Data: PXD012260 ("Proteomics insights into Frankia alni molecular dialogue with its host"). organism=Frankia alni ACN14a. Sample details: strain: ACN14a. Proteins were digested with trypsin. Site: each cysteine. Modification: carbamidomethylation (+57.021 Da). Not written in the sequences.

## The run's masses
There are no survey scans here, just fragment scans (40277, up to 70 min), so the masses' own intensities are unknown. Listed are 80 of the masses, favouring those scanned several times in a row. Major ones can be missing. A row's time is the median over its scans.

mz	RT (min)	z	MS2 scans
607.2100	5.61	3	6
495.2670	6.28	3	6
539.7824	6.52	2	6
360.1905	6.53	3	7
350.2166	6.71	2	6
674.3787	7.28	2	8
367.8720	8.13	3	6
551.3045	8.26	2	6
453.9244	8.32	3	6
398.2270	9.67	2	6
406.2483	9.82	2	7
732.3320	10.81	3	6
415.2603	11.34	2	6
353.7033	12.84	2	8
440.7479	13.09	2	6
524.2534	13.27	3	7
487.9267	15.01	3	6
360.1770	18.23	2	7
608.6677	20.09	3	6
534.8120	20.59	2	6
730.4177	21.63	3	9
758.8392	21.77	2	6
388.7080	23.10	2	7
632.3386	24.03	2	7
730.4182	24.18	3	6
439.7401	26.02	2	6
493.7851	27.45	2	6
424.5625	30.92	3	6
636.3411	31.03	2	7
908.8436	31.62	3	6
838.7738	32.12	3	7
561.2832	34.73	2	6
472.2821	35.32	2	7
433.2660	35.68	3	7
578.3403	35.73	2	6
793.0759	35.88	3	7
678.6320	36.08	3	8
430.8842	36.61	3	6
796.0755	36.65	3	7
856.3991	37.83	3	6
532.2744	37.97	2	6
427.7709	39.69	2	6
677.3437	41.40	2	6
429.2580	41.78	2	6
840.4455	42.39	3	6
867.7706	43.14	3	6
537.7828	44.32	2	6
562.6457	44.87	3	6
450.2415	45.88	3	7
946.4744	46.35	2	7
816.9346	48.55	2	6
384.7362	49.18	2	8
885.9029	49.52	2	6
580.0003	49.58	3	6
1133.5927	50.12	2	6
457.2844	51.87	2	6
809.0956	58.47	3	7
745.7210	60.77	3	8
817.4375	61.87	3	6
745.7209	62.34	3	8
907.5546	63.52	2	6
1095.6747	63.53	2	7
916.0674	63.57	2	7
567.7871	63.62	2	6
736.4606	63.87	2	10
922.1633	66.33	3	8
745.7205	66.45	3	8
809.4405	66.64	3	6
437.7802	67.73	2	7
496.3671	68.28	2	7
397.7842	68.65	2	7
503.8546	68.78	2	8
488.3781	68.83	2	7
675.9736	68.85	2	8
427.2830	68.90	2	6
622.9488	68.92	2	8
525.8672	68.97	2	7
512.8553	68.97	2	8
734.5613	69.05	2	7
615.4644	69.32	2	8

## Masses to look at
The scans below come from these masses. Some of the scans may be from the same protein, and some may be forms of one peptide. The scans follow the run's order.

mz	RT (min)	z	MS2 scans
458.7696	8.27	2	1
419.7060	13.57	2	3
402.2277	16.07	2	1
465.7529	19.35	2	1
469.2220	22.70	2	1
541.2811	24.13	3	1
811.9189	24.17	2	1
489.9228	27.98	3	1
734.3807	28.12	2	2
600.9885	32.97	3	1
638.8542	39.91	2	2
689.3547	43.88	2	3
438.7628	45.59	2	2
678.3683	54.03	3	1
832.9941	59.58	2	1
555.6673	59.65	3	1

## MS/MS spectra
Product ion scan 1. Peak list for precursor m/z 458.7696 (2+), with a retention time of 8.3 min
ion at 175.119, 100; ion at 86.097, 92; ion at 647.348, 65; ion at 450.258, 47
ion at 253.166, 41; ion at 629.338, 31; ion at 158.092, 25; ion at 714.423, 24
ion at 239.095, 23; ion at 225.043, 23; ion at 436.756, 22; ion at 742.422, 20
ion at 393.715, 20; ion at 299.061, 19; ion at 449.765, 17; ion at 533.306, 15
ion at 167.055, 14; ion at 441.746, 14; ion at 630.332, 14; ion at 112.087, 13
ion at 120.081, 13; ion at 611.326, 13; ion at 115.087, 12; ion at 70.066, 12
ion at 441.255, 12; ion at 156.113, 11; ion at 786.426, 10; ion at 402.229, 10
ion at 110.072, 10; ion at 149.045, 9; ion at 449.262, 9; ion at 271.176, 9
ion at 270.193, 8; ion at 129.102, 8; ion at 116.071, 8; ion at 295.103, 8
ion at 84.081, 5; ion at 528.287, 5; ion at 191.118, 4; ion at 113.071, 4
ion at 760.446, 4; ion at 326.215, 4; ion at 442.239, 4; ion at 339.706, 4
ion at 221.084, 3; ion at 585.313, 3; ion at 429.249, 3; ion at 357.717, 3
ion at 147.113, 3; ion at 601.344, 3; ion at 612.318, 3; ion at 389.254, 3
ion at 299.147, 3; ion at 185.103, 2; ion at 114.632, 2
Assignments: 175.119 y1; 389.254 y3; 533.306 y5; 647.348 y6; 402.229 y7^2; 270.193 b2; 441.255 b4; 528.287 b5; 629.338 b6; 742.422 b7; 158.092 y1-17; 271.176 y2-17; 786.426 y7-17; 393.715 y7-17^2; 253.166 b2-17; 611.326 b6-18; 601.344 a6; 714.423 a7; 449.765 p-18^2; 450.258 p-17^2; 86.097 L/I immonium; 112.087 R-17 immonium
Rank 1: IRNGSTLR
Estimated probability: 99%
Lower-ranked matches: -
Protein: Oxidoreductase (FRAAL3434, Q0RK80)

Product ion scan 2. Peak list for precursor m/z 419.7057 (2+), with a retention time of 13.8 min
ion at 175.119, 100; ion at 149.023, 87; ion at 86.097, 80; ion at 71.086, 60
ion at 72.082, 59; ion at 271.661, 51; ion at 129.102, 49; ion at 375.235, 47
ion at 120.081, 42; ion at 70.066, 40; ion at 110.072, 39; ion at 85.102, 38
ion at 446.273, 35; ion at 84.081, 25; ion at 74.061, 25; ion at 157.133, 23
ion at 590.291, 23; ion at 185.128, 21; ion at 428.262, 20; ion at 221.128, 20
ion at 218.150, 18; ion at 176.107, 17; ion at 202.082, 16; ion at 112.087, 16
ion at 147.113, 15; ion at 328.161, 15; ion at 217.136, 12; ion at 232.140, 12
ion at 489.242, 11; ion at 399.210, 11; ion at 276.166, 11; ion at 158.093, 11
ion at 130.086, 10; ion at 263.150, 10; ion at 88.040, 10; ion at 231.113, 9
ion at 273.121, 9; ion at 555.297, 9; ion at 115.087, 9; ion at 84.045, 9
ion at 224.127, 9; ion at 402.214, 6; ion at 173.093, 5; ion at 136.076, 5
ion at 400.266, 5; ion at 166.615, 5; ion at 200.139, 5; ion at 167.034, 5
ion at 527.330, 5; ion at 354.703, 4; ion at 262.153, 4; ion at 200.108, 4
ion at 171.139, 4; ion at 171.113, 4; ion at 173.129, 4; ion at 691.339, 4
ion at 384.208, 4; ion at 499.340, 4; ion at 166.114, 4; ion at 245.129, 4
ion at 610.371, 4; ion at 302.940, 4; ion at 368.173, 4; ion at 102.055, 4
Assignments: 175.119 y1; 232.140 y2; 489.242 y5; 590.291 y6; 691.339 y7; 158.093 y1-17; 231.113 b2-18; 221.128 a2; 74.061 T immonium; 84.045 E-18 immonium; 102.055 E immonium; 112.087 R-17 immonium; 120.081 F immonium
Rank 1: FTTGAEGR
Estimated probability: 99%
Lower-ranked matches: -
Protein: Oxidoreductase (FRAAL3434, Q0RK80)

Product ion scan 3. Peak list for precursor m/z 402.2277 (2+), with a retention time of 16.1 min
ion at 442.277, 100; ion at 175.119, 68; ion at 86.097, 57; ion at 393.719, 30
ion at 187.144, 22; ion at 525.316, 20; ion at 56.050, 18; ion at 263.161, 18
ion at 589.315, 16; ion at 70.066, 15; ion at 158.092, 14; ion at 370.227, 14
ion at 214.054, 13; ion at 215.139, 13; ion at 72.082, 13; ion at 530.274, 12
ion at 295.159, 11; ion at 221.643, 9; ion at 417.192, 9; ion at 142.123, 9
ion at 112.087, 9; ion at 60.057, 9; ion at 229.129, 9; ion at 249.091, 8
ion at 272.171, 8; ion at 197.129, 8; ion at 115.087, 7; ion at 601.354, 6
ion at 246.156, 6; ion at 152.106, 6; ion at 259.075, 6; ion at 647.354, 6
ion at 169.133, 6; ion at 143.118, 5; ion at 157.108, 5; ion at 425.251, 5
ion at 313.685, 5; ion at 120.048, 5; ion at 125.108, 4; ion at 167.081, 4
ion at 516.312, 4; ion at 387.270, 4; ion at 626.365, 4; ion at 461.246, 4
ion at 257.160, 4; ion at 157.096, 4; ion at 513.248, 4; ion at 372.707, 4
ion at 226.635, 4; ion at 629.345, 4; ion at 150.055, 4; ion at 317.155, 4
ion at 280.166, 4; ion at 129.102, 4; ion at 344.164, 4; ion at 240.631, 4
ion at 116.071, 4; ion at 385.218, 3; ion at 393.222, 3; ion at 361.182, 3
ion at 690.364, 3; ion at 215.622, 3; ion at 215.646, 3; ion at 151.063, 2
Assignments: 175.119 y1; 246.156 y2; 442.277 y4; 221.643 y4^2; 589.315 y5; 295.159 y5^2; 690.364 y6; 215.139 b2; 157.108 y1-18; 158.092 y1-17; 229.129 y2-17; 425.251 y4-17; 525.316 y5-64; 263.161 y5-64^2; 626.365 y6-64; 197.129 b2-18; 344.164 b3-18; 187.144 a2; 370.227 p-64^2; 393.222 p-18^2; 393.719 p-17^2; 249.091 int. TM(+15.99); 70.066 P immonium; 72.082 V immonium; 86.097 L/I immonium; 112.087 R-17 immonium
Rank 1: LTM(+15.99)PVAR
Estimated probability: 99%
Lower-ranked matches: -
Protein: Oxidoreductase (FRAAL3434, Q0RK80)

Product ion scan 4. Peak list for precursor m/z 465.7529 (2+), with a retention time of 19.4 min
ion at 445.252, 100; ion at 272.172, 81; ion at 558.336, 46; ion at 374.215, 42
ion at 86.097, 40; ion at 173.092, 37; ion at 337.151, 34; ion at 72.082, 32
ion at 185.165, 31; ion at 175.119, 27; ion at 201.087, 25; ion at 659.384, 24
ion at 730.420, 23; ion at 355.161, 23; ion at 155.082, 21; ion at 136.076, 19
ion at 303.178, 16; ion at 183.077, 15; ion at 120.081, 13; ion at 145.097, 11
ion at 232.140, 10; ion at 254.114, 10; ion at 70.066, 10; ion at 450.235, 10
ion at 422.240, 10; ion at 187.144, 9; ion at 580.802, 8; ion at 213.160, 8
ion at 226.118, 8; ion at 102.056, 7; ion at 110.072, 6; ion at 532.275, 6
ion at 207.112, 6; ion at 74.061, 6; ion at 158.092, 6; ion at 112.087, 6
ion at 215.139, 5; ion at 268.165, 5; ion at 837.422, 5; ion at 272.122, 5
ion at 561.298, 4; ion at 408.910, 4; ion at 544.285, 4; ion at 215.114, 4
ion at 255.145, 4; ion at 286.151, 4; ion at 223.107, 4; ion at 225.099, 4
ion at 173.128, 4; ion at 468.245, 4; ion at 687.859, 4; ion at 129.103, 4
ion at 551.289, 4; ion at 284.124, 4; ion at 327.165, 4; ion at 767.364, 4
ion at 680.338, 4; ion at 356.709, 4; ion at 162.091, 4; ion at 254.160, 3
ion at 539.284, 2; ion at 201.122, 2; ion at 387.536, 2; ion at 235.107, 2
Assignments: 175.119 y1; 232.140 y2; 303.178 y3; 374.215 y4; 445.252 y5; 558.336 y6; 659.384 y7; 730.420 y8; 201.087 b2; 272.122 b3; 158.092 y1-17; 215.114 y2-17; 286.151 y3-17; 356.709 y8-18^2; 183.077 b2-18; 254.114 b3-18; 355.161 b4-18; 468.245 b5-18; 539.284 b6-18; 102.056 a1; 173.092 a2; 187.144 int. TL-28; 215.139 int. TL; 74.061 T immonium; 86.097 L/I immonium; 112.087 R-17 immonium
Rank 1: EAATLAAAGR
Estimated probability: 99%
Lower-ranked matches: -
Protein: Oxidoreductase (FRAAL3434, Q0RK80)

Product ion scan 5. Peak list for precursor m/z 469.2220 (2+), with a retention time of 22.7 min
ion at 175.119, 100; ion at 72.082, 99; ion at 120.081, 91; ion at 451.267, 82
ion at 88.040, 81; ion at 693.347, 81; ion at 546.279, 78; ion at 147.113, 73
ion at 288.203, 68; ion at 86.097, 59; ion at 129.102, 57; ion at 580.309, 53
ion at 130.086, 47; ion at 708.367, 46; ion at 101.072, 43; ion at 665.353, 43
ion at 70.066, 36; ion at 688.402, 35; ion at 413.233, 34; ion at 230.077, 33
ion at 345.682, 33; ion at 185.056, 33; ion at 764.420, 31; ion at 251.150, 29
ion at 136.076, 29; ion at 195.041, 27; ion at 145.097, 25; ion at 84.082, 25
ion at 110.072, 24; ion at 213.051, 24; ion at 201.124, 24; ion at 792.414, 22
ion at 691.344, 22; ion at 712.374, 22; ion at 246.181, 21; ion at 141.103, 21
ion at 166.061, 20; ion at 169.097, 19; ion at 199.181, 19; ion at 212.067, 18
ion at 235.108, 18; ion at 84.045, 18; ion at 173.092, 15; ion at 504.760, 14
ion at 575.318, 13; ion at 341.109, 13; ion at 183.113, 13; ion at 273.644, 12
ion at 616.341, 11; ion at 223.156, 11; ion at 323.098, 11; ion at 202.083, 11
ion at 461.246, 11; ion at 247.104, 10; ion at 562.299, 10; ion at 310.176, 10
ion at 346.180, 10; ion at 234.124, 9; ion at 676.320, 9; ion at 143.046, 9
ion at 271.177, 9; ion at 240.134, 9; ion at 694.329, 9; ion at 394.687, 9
Assignments: 175.119 y1; 288.203 y2; 451.267 y3; 580.309 y4; 708.367 y5; 230.077 b2; 271.177 y2-17; 562.299 y4-18; 691.344 y5-17; 345.682 y5-18^2; 212.067 b2-18; 213.051 b2-17; 341.109 b3-17; 88.040 a1; 202.083 a2; 84.045 E-18 immonium; 86.097 L/I immonium; 101.072 Q immonium; 136.076 Y immonium
Rank 1: DNQEYLR
Estimated probability: 99%
Lower-ranked matches: -
Protein: Oxidoreductase (FRAAL3434, Q0RK80)

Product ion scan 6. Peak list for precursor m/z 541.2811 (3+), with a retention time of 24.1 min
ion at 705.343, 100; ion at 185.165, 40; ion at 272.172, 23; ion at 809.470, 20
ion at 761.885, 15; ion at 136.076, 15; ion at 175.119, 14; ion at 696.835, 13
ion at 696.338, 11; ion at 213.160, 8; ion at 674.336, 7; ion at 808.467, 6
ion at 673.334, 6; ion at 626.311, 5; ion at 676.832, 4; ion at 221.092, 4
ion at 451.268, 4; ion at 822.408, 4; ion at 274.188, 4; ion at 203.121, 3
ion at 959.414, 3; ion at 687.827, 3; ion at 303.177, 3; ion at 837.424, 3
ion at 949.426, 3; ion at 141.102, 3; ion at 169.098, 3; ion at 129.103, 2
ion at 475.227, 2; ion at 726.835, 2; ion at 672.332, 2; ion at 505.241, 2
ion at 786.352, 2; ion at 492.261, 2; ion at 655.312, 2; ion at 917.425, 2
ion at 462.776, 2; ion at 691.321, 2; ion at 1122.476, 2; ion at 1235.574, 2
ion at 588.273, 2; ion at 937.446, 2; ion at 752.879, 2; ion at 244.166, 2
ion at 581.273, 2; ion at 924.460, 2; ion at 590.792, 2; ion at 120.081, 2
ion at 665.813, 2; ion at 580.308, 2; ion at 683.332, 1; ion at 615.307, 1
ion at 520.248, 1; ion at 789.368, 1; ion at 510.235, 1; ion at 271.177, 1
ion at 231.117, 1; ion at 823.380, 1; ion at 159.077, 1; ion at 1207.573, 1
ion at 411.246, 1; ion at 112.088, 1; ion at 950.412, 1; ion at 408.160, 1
Against scan 5, the neutral mass is about 684.39 Da heavier. Recurring here: that scan's y1, y3 and y4.
Assignments: 175.119 y1; 451.268 y3; 580.308 y4; 822.408 y6; 937.446 y7; 590.792 y9^2; 626.311 y10^2; 676.832 y11^2; 705.343 y12^2; 761.885 y13^2; 213.160 b2; 271.177 y2-17; 696.338 y12-18^2; 696.835 y12-17^2; 752.879 y13-18^2; 185.165 a2; 159.077 int. GT; 112.088 R-17 immonium; 136.076 Y immonium
Rank 1: VIGTASRDNQEYLR
Estimated probability: 99%
Lower-ranked matches: -
Protein: Oxidoreductase (FRAAL3434, Q0RK80)

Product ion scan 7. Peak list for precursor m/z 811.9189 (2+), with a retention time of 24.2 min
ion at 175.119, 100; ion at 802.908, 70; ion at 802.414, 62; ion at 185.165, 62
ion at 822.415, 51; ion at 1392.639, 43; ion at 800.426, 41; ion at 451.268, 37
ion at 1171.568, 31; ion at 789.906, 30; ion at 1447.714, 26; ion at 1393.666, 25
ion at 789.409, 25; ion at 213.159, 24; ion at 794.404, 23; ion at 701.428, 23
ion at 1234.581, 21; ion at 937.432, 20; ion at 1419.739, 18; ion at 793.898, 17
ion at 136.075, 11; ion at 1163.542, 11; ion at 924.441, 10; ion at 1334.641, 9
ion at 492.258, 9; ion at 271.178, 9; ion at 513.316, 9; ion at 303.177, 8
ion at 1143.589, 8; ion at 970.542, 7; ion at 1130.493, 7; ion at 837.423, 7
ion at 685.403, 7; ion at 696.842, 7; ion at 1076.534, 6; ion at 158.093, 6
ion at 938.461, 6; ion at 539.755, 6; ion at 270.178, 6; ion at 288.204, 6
Assignments: 175.119 y1; 288.204 y2; 451.268 y3; 822.415 y6; 937.432 y7; 213.159 b2; 270.178 b3; 685.403 b7; 800.426 b8; 1171.568 b11; 1334.641 b12; 1447.714 b13; 158.093 y1-17; 271.178 y2-17; 1163.542 y9-17; 1234.581 y10-17; 1392.639 y12-17; 696.842 y12-17^2; 185.165 a2; 802.414 p-18^2; 802.908 p-17^2; 136.075 Y immonium
Rank 1: VIGTASRDNQEYLR via the M+1 peak
Estimated probability: 99%
Lower-ranked matches: -
Protein: Oxidoreductase (FRAAL3434, Q0RK80)

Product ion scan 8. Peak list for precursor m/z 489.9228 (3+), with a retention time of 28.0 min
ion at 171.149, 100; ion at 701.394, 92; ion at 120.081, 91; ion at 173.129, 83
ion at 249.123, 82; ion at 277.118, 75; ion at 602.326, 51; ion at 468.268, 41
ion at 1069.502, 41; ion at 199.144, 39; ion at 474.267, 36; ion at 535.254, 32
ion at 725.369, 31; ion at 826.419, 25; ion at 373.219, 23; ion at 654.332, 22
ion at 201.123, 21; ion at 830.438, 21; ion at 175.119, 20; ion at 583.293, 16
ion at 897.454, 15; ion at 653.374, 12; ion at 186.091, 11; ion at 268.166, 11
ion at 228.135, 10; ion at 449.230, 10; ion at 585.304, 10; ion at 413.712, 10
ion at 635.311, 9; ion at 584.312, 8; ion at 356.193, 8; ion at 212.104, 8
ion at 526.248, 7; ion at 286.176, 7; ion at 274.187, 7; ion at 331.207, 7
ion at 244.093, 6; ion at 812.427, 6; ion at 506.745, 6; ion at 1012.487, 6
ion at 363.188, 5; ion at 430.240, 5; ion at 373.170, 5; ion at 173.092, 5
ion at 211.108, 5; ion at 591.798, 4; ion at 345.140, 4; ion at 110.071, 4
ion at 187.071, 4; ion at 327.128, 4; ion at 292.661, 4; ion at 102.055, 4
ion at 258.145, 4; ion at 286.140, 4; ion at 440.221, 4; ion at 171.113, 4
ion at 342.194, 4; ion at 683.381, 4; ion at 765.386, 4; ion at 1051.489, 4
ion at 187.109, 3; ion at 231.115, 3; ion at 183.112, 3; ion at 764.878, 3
Assignments: 175.119 y1; 274.187 y2; 331.207 y3; 468.268 y4; 583.293 y5; 654.332 y6; 725.369 y7; 363.188 y7^2; 826.419 y8; 413.712 y8^2; 897.454 y9; 449.230 y9^2; 1012.487 y10; 506.745 y10^2; 1069.502 y11; 535.254 y11^2; 591.798 y12^2; 635.311 y13^2; 199.144 b2; 286.176 b3; 440.221 y9-18^2; 1051.489 y11-18; 526.248 y11-18^2; 268.166 b3-18; 171.149 a2; 244.093 int. GDA; 258.145 int. SIG; 286.140 int. IGD; 345.140 int. GDAT; 373.170 int. SIGD; 110.071 H immonium
Rank 1: VVSIGDATAADHGVR
Estimated probability: 99%
Lower-ranked matches: -
Protein: Oxidoreductase (FRAAL3434, Q0RK80)
Probably mixed in: FEVQTPTR [z=2] - 277.118 b2; 373.219 y3; 474.267 y4; 602.326 y5; 701.394 y6; 830.438 y7

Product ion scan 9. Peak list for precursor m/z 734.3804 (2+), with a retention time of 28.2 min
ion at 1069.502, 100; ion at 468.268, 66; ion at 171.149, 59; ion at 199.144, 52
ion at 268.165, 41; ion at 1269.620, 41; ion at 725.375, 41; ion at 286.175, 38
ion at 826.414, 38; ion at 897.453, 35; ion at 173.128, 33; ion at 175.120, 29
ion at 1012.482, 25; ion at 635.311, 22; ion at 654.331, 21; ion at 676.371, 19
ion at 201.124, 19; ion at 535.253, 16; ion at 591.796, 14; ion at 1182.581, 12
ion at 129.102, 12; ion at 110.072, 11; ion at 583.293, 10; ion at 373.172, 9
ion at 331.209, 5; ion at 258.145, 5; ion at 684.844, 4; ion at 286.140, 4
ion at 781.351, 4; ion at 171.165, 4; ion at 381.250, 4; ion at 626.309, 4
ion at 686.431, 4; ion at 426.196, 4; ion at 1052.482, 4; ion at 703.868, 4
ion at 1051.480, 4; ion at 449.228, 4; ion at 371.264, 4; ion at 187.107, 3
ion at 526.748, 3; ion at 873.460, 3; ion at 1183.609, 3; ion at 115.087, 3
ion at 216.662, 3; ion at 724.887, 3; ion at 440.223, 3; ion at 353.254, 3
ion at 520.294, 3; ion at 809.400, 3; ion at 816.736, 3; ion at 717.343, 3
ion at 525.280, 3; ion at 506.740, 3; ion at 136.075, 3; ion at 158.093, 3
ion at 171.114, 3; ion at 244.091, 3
Same neutral mass as scan 8, in a different charge state and at about the same time. Shared peaks include that scan's y9, y9^2, y10, y10^2, y11, y11^2, y12^2 and y13^2.
Assignments: 175.120 y1; 331.209 y3; 468.268 y4; 583.293 y5; 654.331 y6; 725.375 y7; 826.414 y8; 897.453 y9; 449.228 y9^2; 1012.482 y10; 506.740 y10^2; 1069.502 y11; 535.253 y11^2; 1182.581 y12; 591.796 y12^2; 1269.620 y13; 635.311 y13^2; 684.844 y14^2; 199.144 b2; 286.175 b3; 158.093 y1-17; 440.223 y9-18^2; 1051.480 y11-18; 1052.482 y11-17; 626.309 y13-18^2; 268.165 b3-18; 381.250 b4-18; 171.149 a2; 171.114 int. IG; 173.128 int. SI-28; 187.107 int. VS; 201.124 int. SI; 244.091 int. GDA; 258.145 int. SIG; 286.140 int. IGD; 373.172 int. SIGD; 110.072 H immonium
Rank 1: VVSIGDATAADHGVR
Estimated probability: 99%
Lower-ranked matches: -
Protein: Oxidoreductase (FRAAL3434, Q0RK80)

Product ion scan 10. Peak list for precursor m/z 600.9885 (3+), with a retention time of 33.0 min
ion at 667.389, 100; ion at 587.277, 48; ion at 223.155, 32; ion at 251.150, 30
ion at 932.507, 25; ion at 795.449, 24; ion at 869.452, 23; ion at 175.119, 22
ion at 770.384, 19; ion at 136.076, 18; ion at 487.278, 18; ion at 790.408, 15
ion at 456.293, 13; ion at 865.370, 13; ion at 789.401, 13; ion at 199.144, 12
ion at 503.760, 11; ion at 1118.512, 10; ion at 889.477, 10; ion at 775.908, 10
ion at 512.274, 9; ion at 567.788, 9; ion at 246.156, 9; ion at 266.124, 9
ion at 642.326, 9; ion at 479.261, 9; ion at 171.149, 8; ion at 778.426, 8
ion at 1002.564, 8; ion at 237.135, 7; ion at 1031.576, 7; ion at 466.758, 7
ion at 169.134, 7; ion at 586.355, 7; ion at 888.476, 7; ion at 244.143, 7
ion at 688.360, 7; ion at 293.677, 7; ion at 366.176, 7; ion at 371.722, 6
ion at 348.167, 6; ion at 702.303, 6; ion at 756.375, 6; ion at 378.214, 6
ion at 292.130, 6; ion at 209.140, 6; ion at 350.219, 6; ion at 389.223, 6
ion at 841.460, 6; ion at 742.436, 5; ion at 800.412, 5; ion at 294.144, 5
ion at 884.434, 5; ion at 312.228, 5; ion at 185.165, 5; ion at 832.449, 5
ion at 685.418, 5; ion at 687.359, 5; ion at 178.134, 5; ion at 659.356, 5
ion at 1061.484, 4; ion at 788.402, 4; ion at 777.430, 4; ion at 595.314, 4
Assignments: 175.119 y1; 456.293 y4; 667.389 y6; 795.449 y7; 932.507 y8; 466.758 y8^2; 1031.576 y9; 775.908 y13^2; 832.449 y14^2; 251.150 b2; 366.176 b3; 479.261 b4; 642.326 b5; 770.384 b6; 869.452 b7; 503.760 b8^2; 567.788 b9^2; 778.426 y7-17; 348.167 b3-18; 223.155 a2; 841.460 a7; 595.314 p-17^3; 266.124 int. HQ; 292.130 int. YQ; 136.076 Y immonium
Rank 1: HLDLYQVHQPNPAIR
Estimated probability: 99%
Lower-ranked matches: -
Protein: Aldo/keto reductase (FRAAL4478, Q0RHB1)
Probably mixed in: HVIHVVGPVYDPAEDR [z=3] - 237.135 b2; 350.219 b3; 487.278 b4; 587.277 y5; 685.418 b6; 702.303 y6; 742.436 b7; 865.370 y7; 1061.484 y9; 1118.512 y10

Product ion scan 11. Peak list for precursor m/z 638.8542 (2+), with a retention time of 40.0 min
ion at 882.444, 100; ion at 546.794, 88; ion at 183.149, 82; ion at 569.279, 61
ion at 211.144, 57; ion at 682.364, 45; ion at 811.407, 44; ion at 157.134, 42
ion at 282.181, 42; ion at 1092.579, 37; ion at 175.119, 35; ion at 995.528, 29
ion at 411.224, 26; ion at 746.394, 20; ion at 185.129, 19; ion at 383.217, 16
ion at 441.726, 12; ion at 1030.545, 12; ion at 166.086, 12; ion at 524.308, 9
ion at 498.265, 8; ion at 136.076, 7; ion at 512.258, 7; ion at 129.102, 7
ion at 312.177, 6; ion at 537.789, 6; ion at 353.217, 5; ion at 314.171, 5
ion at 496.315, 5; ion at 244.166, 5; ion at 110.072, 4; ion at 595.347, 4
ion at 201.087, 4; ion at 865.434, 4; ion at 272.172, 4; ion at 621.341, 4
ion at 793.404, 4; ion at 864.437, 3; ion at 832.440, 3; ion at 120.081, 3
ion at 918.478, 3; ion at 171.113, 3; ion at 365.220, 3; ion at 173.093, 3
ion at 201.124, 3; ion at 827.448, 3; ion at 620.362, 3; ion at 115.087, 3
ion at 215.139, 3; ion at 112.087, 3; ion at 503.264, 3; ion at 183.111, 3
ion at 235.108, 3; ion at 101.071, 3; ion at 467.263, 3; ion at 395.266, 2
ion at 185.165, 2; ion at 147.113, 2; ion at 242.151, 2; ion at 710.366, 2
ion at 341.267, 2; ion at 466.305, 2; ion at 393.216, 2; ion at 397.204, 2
Assignments: 175.119 y1; 312.177 y2; 383.217 y3; 512.258 y4; 569.279 y5; 682.364 y6; 811.407 y7; 882.444 y8; 441.726 y8^2; 995.528 y9; 498.265 y9^2; 1092.579 y10; 546.794 y10^2; 185.129 b2; 282.181 b3; 395.266 b4; 466.305 b5; 595.347 b6; 793.404 y7-18; 397.204 y7-18^2; 864.437 y8-18; 537.789 y10-18^2; 157.134 a2; 171.113 int. LG; 173.093 int. AE-28; 183.149 int. LP-28; 201.087 int. AE; 211.144 int. LP; 314.171 int. LAE; 411.224 int. PLAE; 524.308 int. PLAEL; 110.072 H immonium; 112.087 R-17 immonium
Rank 1: ALPLAELGEAHR
Estimated probability: 99%
Lower-ranked matches: -
Protein: Oxidoreductase (FRAAL3434, Q0RK80)

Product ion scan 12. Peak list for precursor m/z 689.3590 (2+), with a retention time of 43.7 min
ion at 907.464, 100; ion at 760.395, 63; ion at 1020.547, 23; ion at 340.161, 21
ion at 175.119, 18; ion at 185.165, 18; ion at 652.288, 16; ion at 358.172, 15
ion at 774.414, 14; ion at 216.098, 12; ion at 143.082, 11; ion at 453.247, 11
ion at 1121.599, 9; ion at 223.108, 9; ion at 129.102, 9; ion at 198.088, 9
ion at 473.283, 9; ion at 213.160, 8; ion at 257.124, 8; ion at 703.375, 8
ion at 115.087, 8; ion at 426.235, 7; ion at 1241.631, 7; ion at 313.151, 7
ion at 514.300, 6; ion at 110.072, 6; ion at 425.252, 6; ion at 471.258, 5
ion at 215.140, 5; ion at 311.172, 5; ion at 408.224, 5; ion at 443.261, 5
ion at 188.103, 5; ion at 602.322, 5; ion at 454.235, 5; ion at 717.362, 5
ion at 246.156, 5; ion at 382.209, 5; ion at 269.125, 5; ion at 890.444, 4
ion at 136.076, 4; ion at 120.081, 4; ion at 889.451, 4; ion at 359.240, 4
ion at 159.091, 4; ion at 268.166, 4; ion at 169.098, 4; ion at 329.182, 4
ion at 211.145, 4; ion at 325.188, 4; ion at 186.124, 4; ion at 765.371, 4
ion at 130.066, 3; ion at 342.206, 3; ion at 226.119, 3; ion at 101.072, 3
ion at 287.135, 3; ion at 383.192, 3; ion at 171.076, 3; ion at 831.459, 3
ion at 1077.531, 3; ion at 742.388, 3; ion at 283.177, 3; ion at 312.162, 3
Assignments: 175.119 y1; 246.156 y2; 359.240 y3; 473.283 y4; 602.322 y5; 703.375 y6; 760.395 y7; 907.464 y8; 454.235 y8^2; 1020.547 y9; 1121.599 y10; 143.082 b2; 257.124 b3; 358.172 b4; 471.258 b5; 742.388 y7-18; 889.451 y8-18; 890.444 y8-17; 340.161 b4-18; 453.247 b5-18; 115.087 a2; 443.261 a5; 188.103 int. NT-28; 198.088 int. NT-18; 215.140 int. TL; 216.098 int. NT; 269.125 int. ANT-18; 287.135 int. ANT; 311.172 int. NTL-18; 329.182 int. NTL; 120.081 F immonium
Rank 1: AANTLFGTENLAR
Estimated probability: 99%
Lower-ranked matches: -
Protein: Aldo/keto reductase (FRAAL4478, Q0RHB1)

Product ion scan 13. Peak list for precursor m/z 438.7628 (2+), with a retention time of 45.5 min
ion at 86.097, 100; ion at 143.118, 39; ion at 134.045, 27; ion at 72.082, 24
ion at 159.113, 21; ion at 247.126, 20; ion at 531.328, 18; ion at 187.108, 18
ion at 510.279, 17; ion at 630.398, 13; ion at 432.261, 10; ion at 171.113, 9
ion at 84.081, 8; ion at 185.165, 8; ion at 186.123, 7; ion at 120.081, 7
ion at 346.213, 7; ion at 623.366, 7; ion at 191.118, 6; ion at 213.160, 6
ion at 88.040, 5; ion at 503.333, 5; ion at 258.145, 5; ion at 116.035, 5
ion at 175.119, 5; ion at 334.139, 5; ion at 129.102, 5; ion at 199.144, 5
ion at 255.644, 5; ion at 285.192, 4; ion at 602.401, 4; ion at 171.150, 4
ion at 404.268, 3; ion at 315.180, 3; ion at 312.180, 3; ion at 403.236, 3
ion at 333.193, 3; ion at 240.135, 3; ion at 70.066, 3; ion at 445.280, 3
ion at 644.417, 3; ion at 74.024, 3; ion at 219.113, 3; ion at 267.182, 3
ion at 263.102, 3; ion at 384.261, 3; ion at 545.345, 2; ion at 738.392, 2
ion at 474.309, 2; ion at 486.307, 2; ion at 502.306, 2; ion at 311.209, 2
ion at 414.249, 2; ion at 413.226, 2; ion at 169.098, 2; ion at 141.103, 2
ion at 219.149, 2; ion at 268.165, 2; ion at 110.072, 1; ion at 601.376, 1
Assignments: 134.045 y1; 247.126 y2; 186.123 b2; 333.193 b3; 432.261 b4; 531.328 b5; 630.398 b6; 116.035 y1-18; 169.098 b2-17; 315.180 b3-18; 414.249 b4-18; 404.268 a4; 503.333 a5; 602.401 a6; 171.150 int. VV-28; 185.165 int. VL-28; 199.144 int. VV; 213.160 int. VL; 346.213 int. FVV; 445.280 int. FVVV; 474.309 int. KFVV; 72.082 V immonium; 84.081 K-17 immonium; 86.097 L/I immonium; 88.040 D immonium; 120.081 F immonium
Rank 1: GKFVVVLD
Estimated probability: 99%
Lower-ranked matches: -
Protein: Oxidoreductase (FRAAL3434, Q0RK80)
Probably mixed in: GLSVAFDLPTHR [z=3] - 171.113 b2; 175.119 y1; 258.145 b3; 312.180 y2; 413.226 y3; 510.279 y4; 623.366 y5; 738.392 y6

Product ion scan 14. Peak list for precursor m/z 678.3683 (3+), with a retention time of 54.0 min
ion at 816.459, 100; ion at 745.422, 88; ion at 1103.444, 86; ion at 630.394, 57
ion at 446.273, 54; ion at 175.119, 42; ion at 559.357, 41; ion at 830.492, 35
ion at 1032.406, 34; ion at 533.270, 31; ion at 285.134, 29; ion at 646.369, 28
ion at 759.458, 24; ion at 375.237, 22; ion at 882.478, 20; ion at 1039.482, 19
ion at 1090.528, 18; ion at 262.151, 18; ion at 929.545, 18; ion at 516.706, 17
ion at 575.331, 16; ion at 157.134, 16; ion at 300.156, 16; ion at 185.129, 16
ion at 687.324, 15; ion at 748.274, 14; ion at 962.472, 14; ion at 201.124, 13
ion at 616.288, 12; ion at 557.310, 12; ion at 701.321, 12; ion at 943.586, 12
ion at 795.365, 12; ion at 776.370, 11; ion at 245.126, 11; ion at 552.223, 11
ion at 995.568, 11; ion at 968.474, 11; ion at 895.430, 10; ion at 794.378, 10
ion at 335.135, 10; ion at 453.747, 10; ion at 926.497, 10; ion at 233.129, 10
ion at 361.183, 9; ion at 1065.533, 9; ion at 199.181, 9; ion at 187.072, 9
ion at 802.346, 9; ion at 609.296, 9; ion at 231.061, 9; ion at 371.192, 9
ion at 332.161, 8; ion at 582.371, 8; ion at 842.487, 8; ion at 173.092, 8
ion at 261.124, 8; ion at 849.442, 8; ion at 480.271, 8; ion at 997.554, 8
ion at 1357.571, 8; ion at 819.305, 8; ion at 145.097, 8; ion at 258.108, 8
Assignments: 175.119 y1; 575.331 y4; 646.369 y5; 759.458 y6; 830.492 y7; 300.156 b3; 371.192 b4; 794.378 b9; 962.472 b11; 1090.528 b12; 776.370 b9-18; 201.124 a2
Rank 1: EVAAAHGASPAQIALAWTIR
Estimated probability: 99%
Lower-ranked matches: -
Protein: Aldo/keto reductase (FRAAL4478, Q0RHB1)
Probably mixed in: FHPYAADDDALADALALSR [z=3] - 262.151 y2; 285.134 b2; 375.237 y3; 446.273 y4; 559.357 y5; 616.288 b5; 630.394 y6; 687.324 b6; 745.422 y7; 816.459 y8; 929.545 y9; 1032.406 b9; 1103.444 b10

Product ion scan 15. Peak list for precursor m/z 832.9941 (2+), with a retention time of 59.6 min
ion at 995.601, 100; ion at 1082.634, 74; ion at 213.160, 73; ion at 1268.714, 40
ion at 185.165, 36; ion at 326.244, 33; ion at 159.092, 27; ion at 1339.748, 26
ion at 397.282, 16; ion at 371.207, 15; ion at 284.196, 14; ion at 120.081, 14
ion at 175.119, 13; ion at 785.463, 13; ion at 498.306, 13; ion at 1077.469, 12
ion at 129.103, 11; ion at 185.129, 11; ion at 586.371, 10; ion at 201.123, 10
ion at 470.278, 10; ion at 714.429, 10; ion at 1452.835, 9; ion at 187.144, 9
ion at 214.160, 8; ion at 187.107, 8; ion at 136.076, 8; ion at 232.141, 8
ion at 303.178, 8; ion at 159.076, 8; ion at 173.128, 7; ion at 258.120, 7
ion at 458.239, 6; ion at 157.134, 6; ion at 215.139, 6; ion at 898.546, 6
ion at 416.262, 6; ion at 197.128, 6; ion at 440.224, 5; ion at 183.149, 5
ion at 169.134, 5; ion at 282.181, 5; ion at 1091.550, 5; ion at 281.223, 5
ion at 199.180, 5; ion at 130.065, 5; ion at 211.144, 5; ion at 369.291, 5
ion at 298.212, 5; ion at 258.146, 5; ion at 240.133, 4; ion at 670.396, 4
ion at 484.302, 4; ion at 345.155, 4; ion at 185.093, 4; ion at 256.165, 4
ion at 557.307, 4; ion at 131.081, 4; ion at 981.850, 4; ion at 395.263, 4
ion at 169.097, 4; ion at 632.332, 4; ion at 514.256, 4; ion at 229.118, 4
Assignments: 175.119 y1; 232.141 y2; 303.178 y3; 416.262 y4; 586.371 y6; 714.429 y7; 785.463 y8; 898.546 y9; 995.601 y10; 498.306 y10^2; 1082.634 y11; 1268.714 y12; 1339.748 y13; 1452.835 y14; 213.160 b2; 326.244 b3; 397.282 b4; 670.396 b6; 185.165 a2; 157.134 int. IA-28; 183.149 int. PL-28; 185.093 int. SP; 185.129 int. IA; 211.144 int. PL; 282.181 int. PLA; 284.196 int. VIA; 298.212 int. LLA; 345.155 int. AWS; 371.207 int. IAW; 458.239 int. IAWS; 470.278 int. VIAW; 159.092 W immonium
Rank 1: IVIAWSPLAQGLLAGR
Estimated probability: 99%
Lower-ranked matches: -
Protein: Aldo/keto reductase (FRAAL4478, Q0RHB1)

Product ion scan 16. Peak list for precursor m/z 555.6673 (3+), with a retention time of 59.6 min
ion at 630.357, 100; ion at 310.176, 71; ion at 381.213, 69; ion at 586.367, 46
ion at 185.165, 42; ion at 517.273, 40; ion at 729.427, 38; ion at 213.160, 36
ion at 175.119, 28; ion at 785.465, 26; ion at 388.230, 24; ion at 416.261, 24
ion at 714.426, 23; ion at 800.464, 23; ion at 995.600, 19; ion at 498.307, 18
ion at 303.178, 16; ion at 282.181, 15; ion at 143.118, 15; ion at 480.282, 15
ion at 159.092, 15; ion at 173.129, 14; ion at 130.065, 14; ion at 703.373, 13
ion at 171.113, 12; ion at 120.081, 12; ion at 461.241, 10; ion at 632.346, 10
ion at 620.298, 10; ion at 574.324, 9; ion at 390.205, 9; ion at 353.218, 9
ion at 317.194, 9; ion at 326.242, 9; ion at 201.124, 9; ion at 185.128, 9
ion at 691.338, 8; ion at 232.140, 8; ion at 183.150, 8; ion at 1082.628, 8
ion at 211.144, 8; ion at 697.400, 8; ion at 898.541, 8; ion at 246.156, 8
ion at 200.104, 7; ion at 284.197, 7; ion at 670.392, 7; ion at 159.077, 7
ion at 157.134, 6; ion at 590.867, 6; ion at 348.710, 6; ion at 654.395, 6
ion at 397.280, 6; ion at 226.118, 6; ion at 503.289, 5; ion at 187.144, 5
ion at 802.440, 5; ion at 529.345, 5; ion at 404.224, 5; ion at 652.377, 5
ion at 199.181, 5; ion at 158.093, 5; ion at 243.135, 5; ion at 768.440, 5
The same neutral mass as scan 15, in a different charge state and at about the same time. Shared peaks include scan 15's y4, y6, y7, y8, y9, y10, y10^2 and y11.
Assignments: 175.119 y1; 232.140 y2; 303.178 y3; 416.261 y4; 529.345 y5; 586.367 y6; 714.426 y7; 785.465 y8; 898.541 y9; 995.600 y10; 498.307 y10^2; 1082.628 y11; 213.160 b2; 326.242 b3; 397.280 b4; 670.392 b6; 158.093 y1-17; 697.400 y7-17; 768.440 y8-17; 652.377 b6-18; 185.165 a2; 282.181 int. PLA; 284.197 int. VIA; 159.092 W immonium
Rank 1: IVIAWSPLAQGLLAGR
Estimated probability: 99%
Lower-ranked matches: -
Protein: Aldo/keto reductase (FRAAL4478, Q0RHB1)

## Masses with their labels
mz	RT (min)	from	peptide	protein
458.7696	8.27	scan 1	IRNGSTLR	Oxidoreductase (Q0RK80)
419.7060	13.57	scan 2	FTTGAEGR	Oxidoreductase (Q0RK80)
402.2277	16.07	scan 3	LTM(+15.99)PVAR	Oxidoreductase (Q0RK80)
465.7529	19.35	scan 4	EAATLAAAGR	Oxidoreductase (Q0RK80)
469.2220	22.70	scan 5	DNQEYLR	Oxidoreductase (Q0RK80)
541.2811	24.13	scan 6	VIGTASRDNQEYLR	Oxidoreductase (Q0RK80)
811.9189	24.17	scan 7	VIGTASRDNQEYLR via the M+1 peak	Oxidoreductase (Q0RK80)
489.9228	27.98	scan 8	VVSIGDATAADHGVR	Oxidoreductase (Q0RK80)
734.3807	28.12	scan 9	VVSIGDATAADHGVR	Oxidoreductase (Q0RK80)
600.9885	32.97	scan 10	HLDLYQVHQPNPAIR	Aldo/keto reductase (Q0RHB1)
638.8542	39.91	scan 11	ALPLAELGEAHR	Oxidoreductase (Q0RK80)
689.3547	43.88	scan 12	AANTLFGTENLAR	Aldo/keto reductase (Q0RHB1)
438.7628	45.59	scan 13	GKFVVVLD	Oxidoreductase (Q0RK80)
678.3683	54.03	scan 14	EVAAAHGASPAQIALAWTIR	Aldo/keto reductase (Q0RHB1)
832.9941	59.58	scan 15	IVIAWSPLAQGLLAGR	Aldo/keto reductase (Q0RHB1)
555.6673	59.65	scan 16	IVIAWSPLAQGLLAGR	Aldo/keto reductase (Q0RHB1)

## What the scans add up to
- Scans 1, 2, 3, 4, 5, 6, 7, 8, 9, 11 and 13: 9 peptides of Oxidoreductase (FRAAL3434, Q0RK80). These scans cover residues 43-50, 184-197, 247-269, 276-304 and 313-320 of its 320 residues.
- Scans 10, 12, 14, 15 and 16: 4 peptides of Aldo/keto reductase (FRAAL4478, Q0RHB1). These scans cover residues 122-136, 205-220, 233-245 and 255-274 of its 335 residues.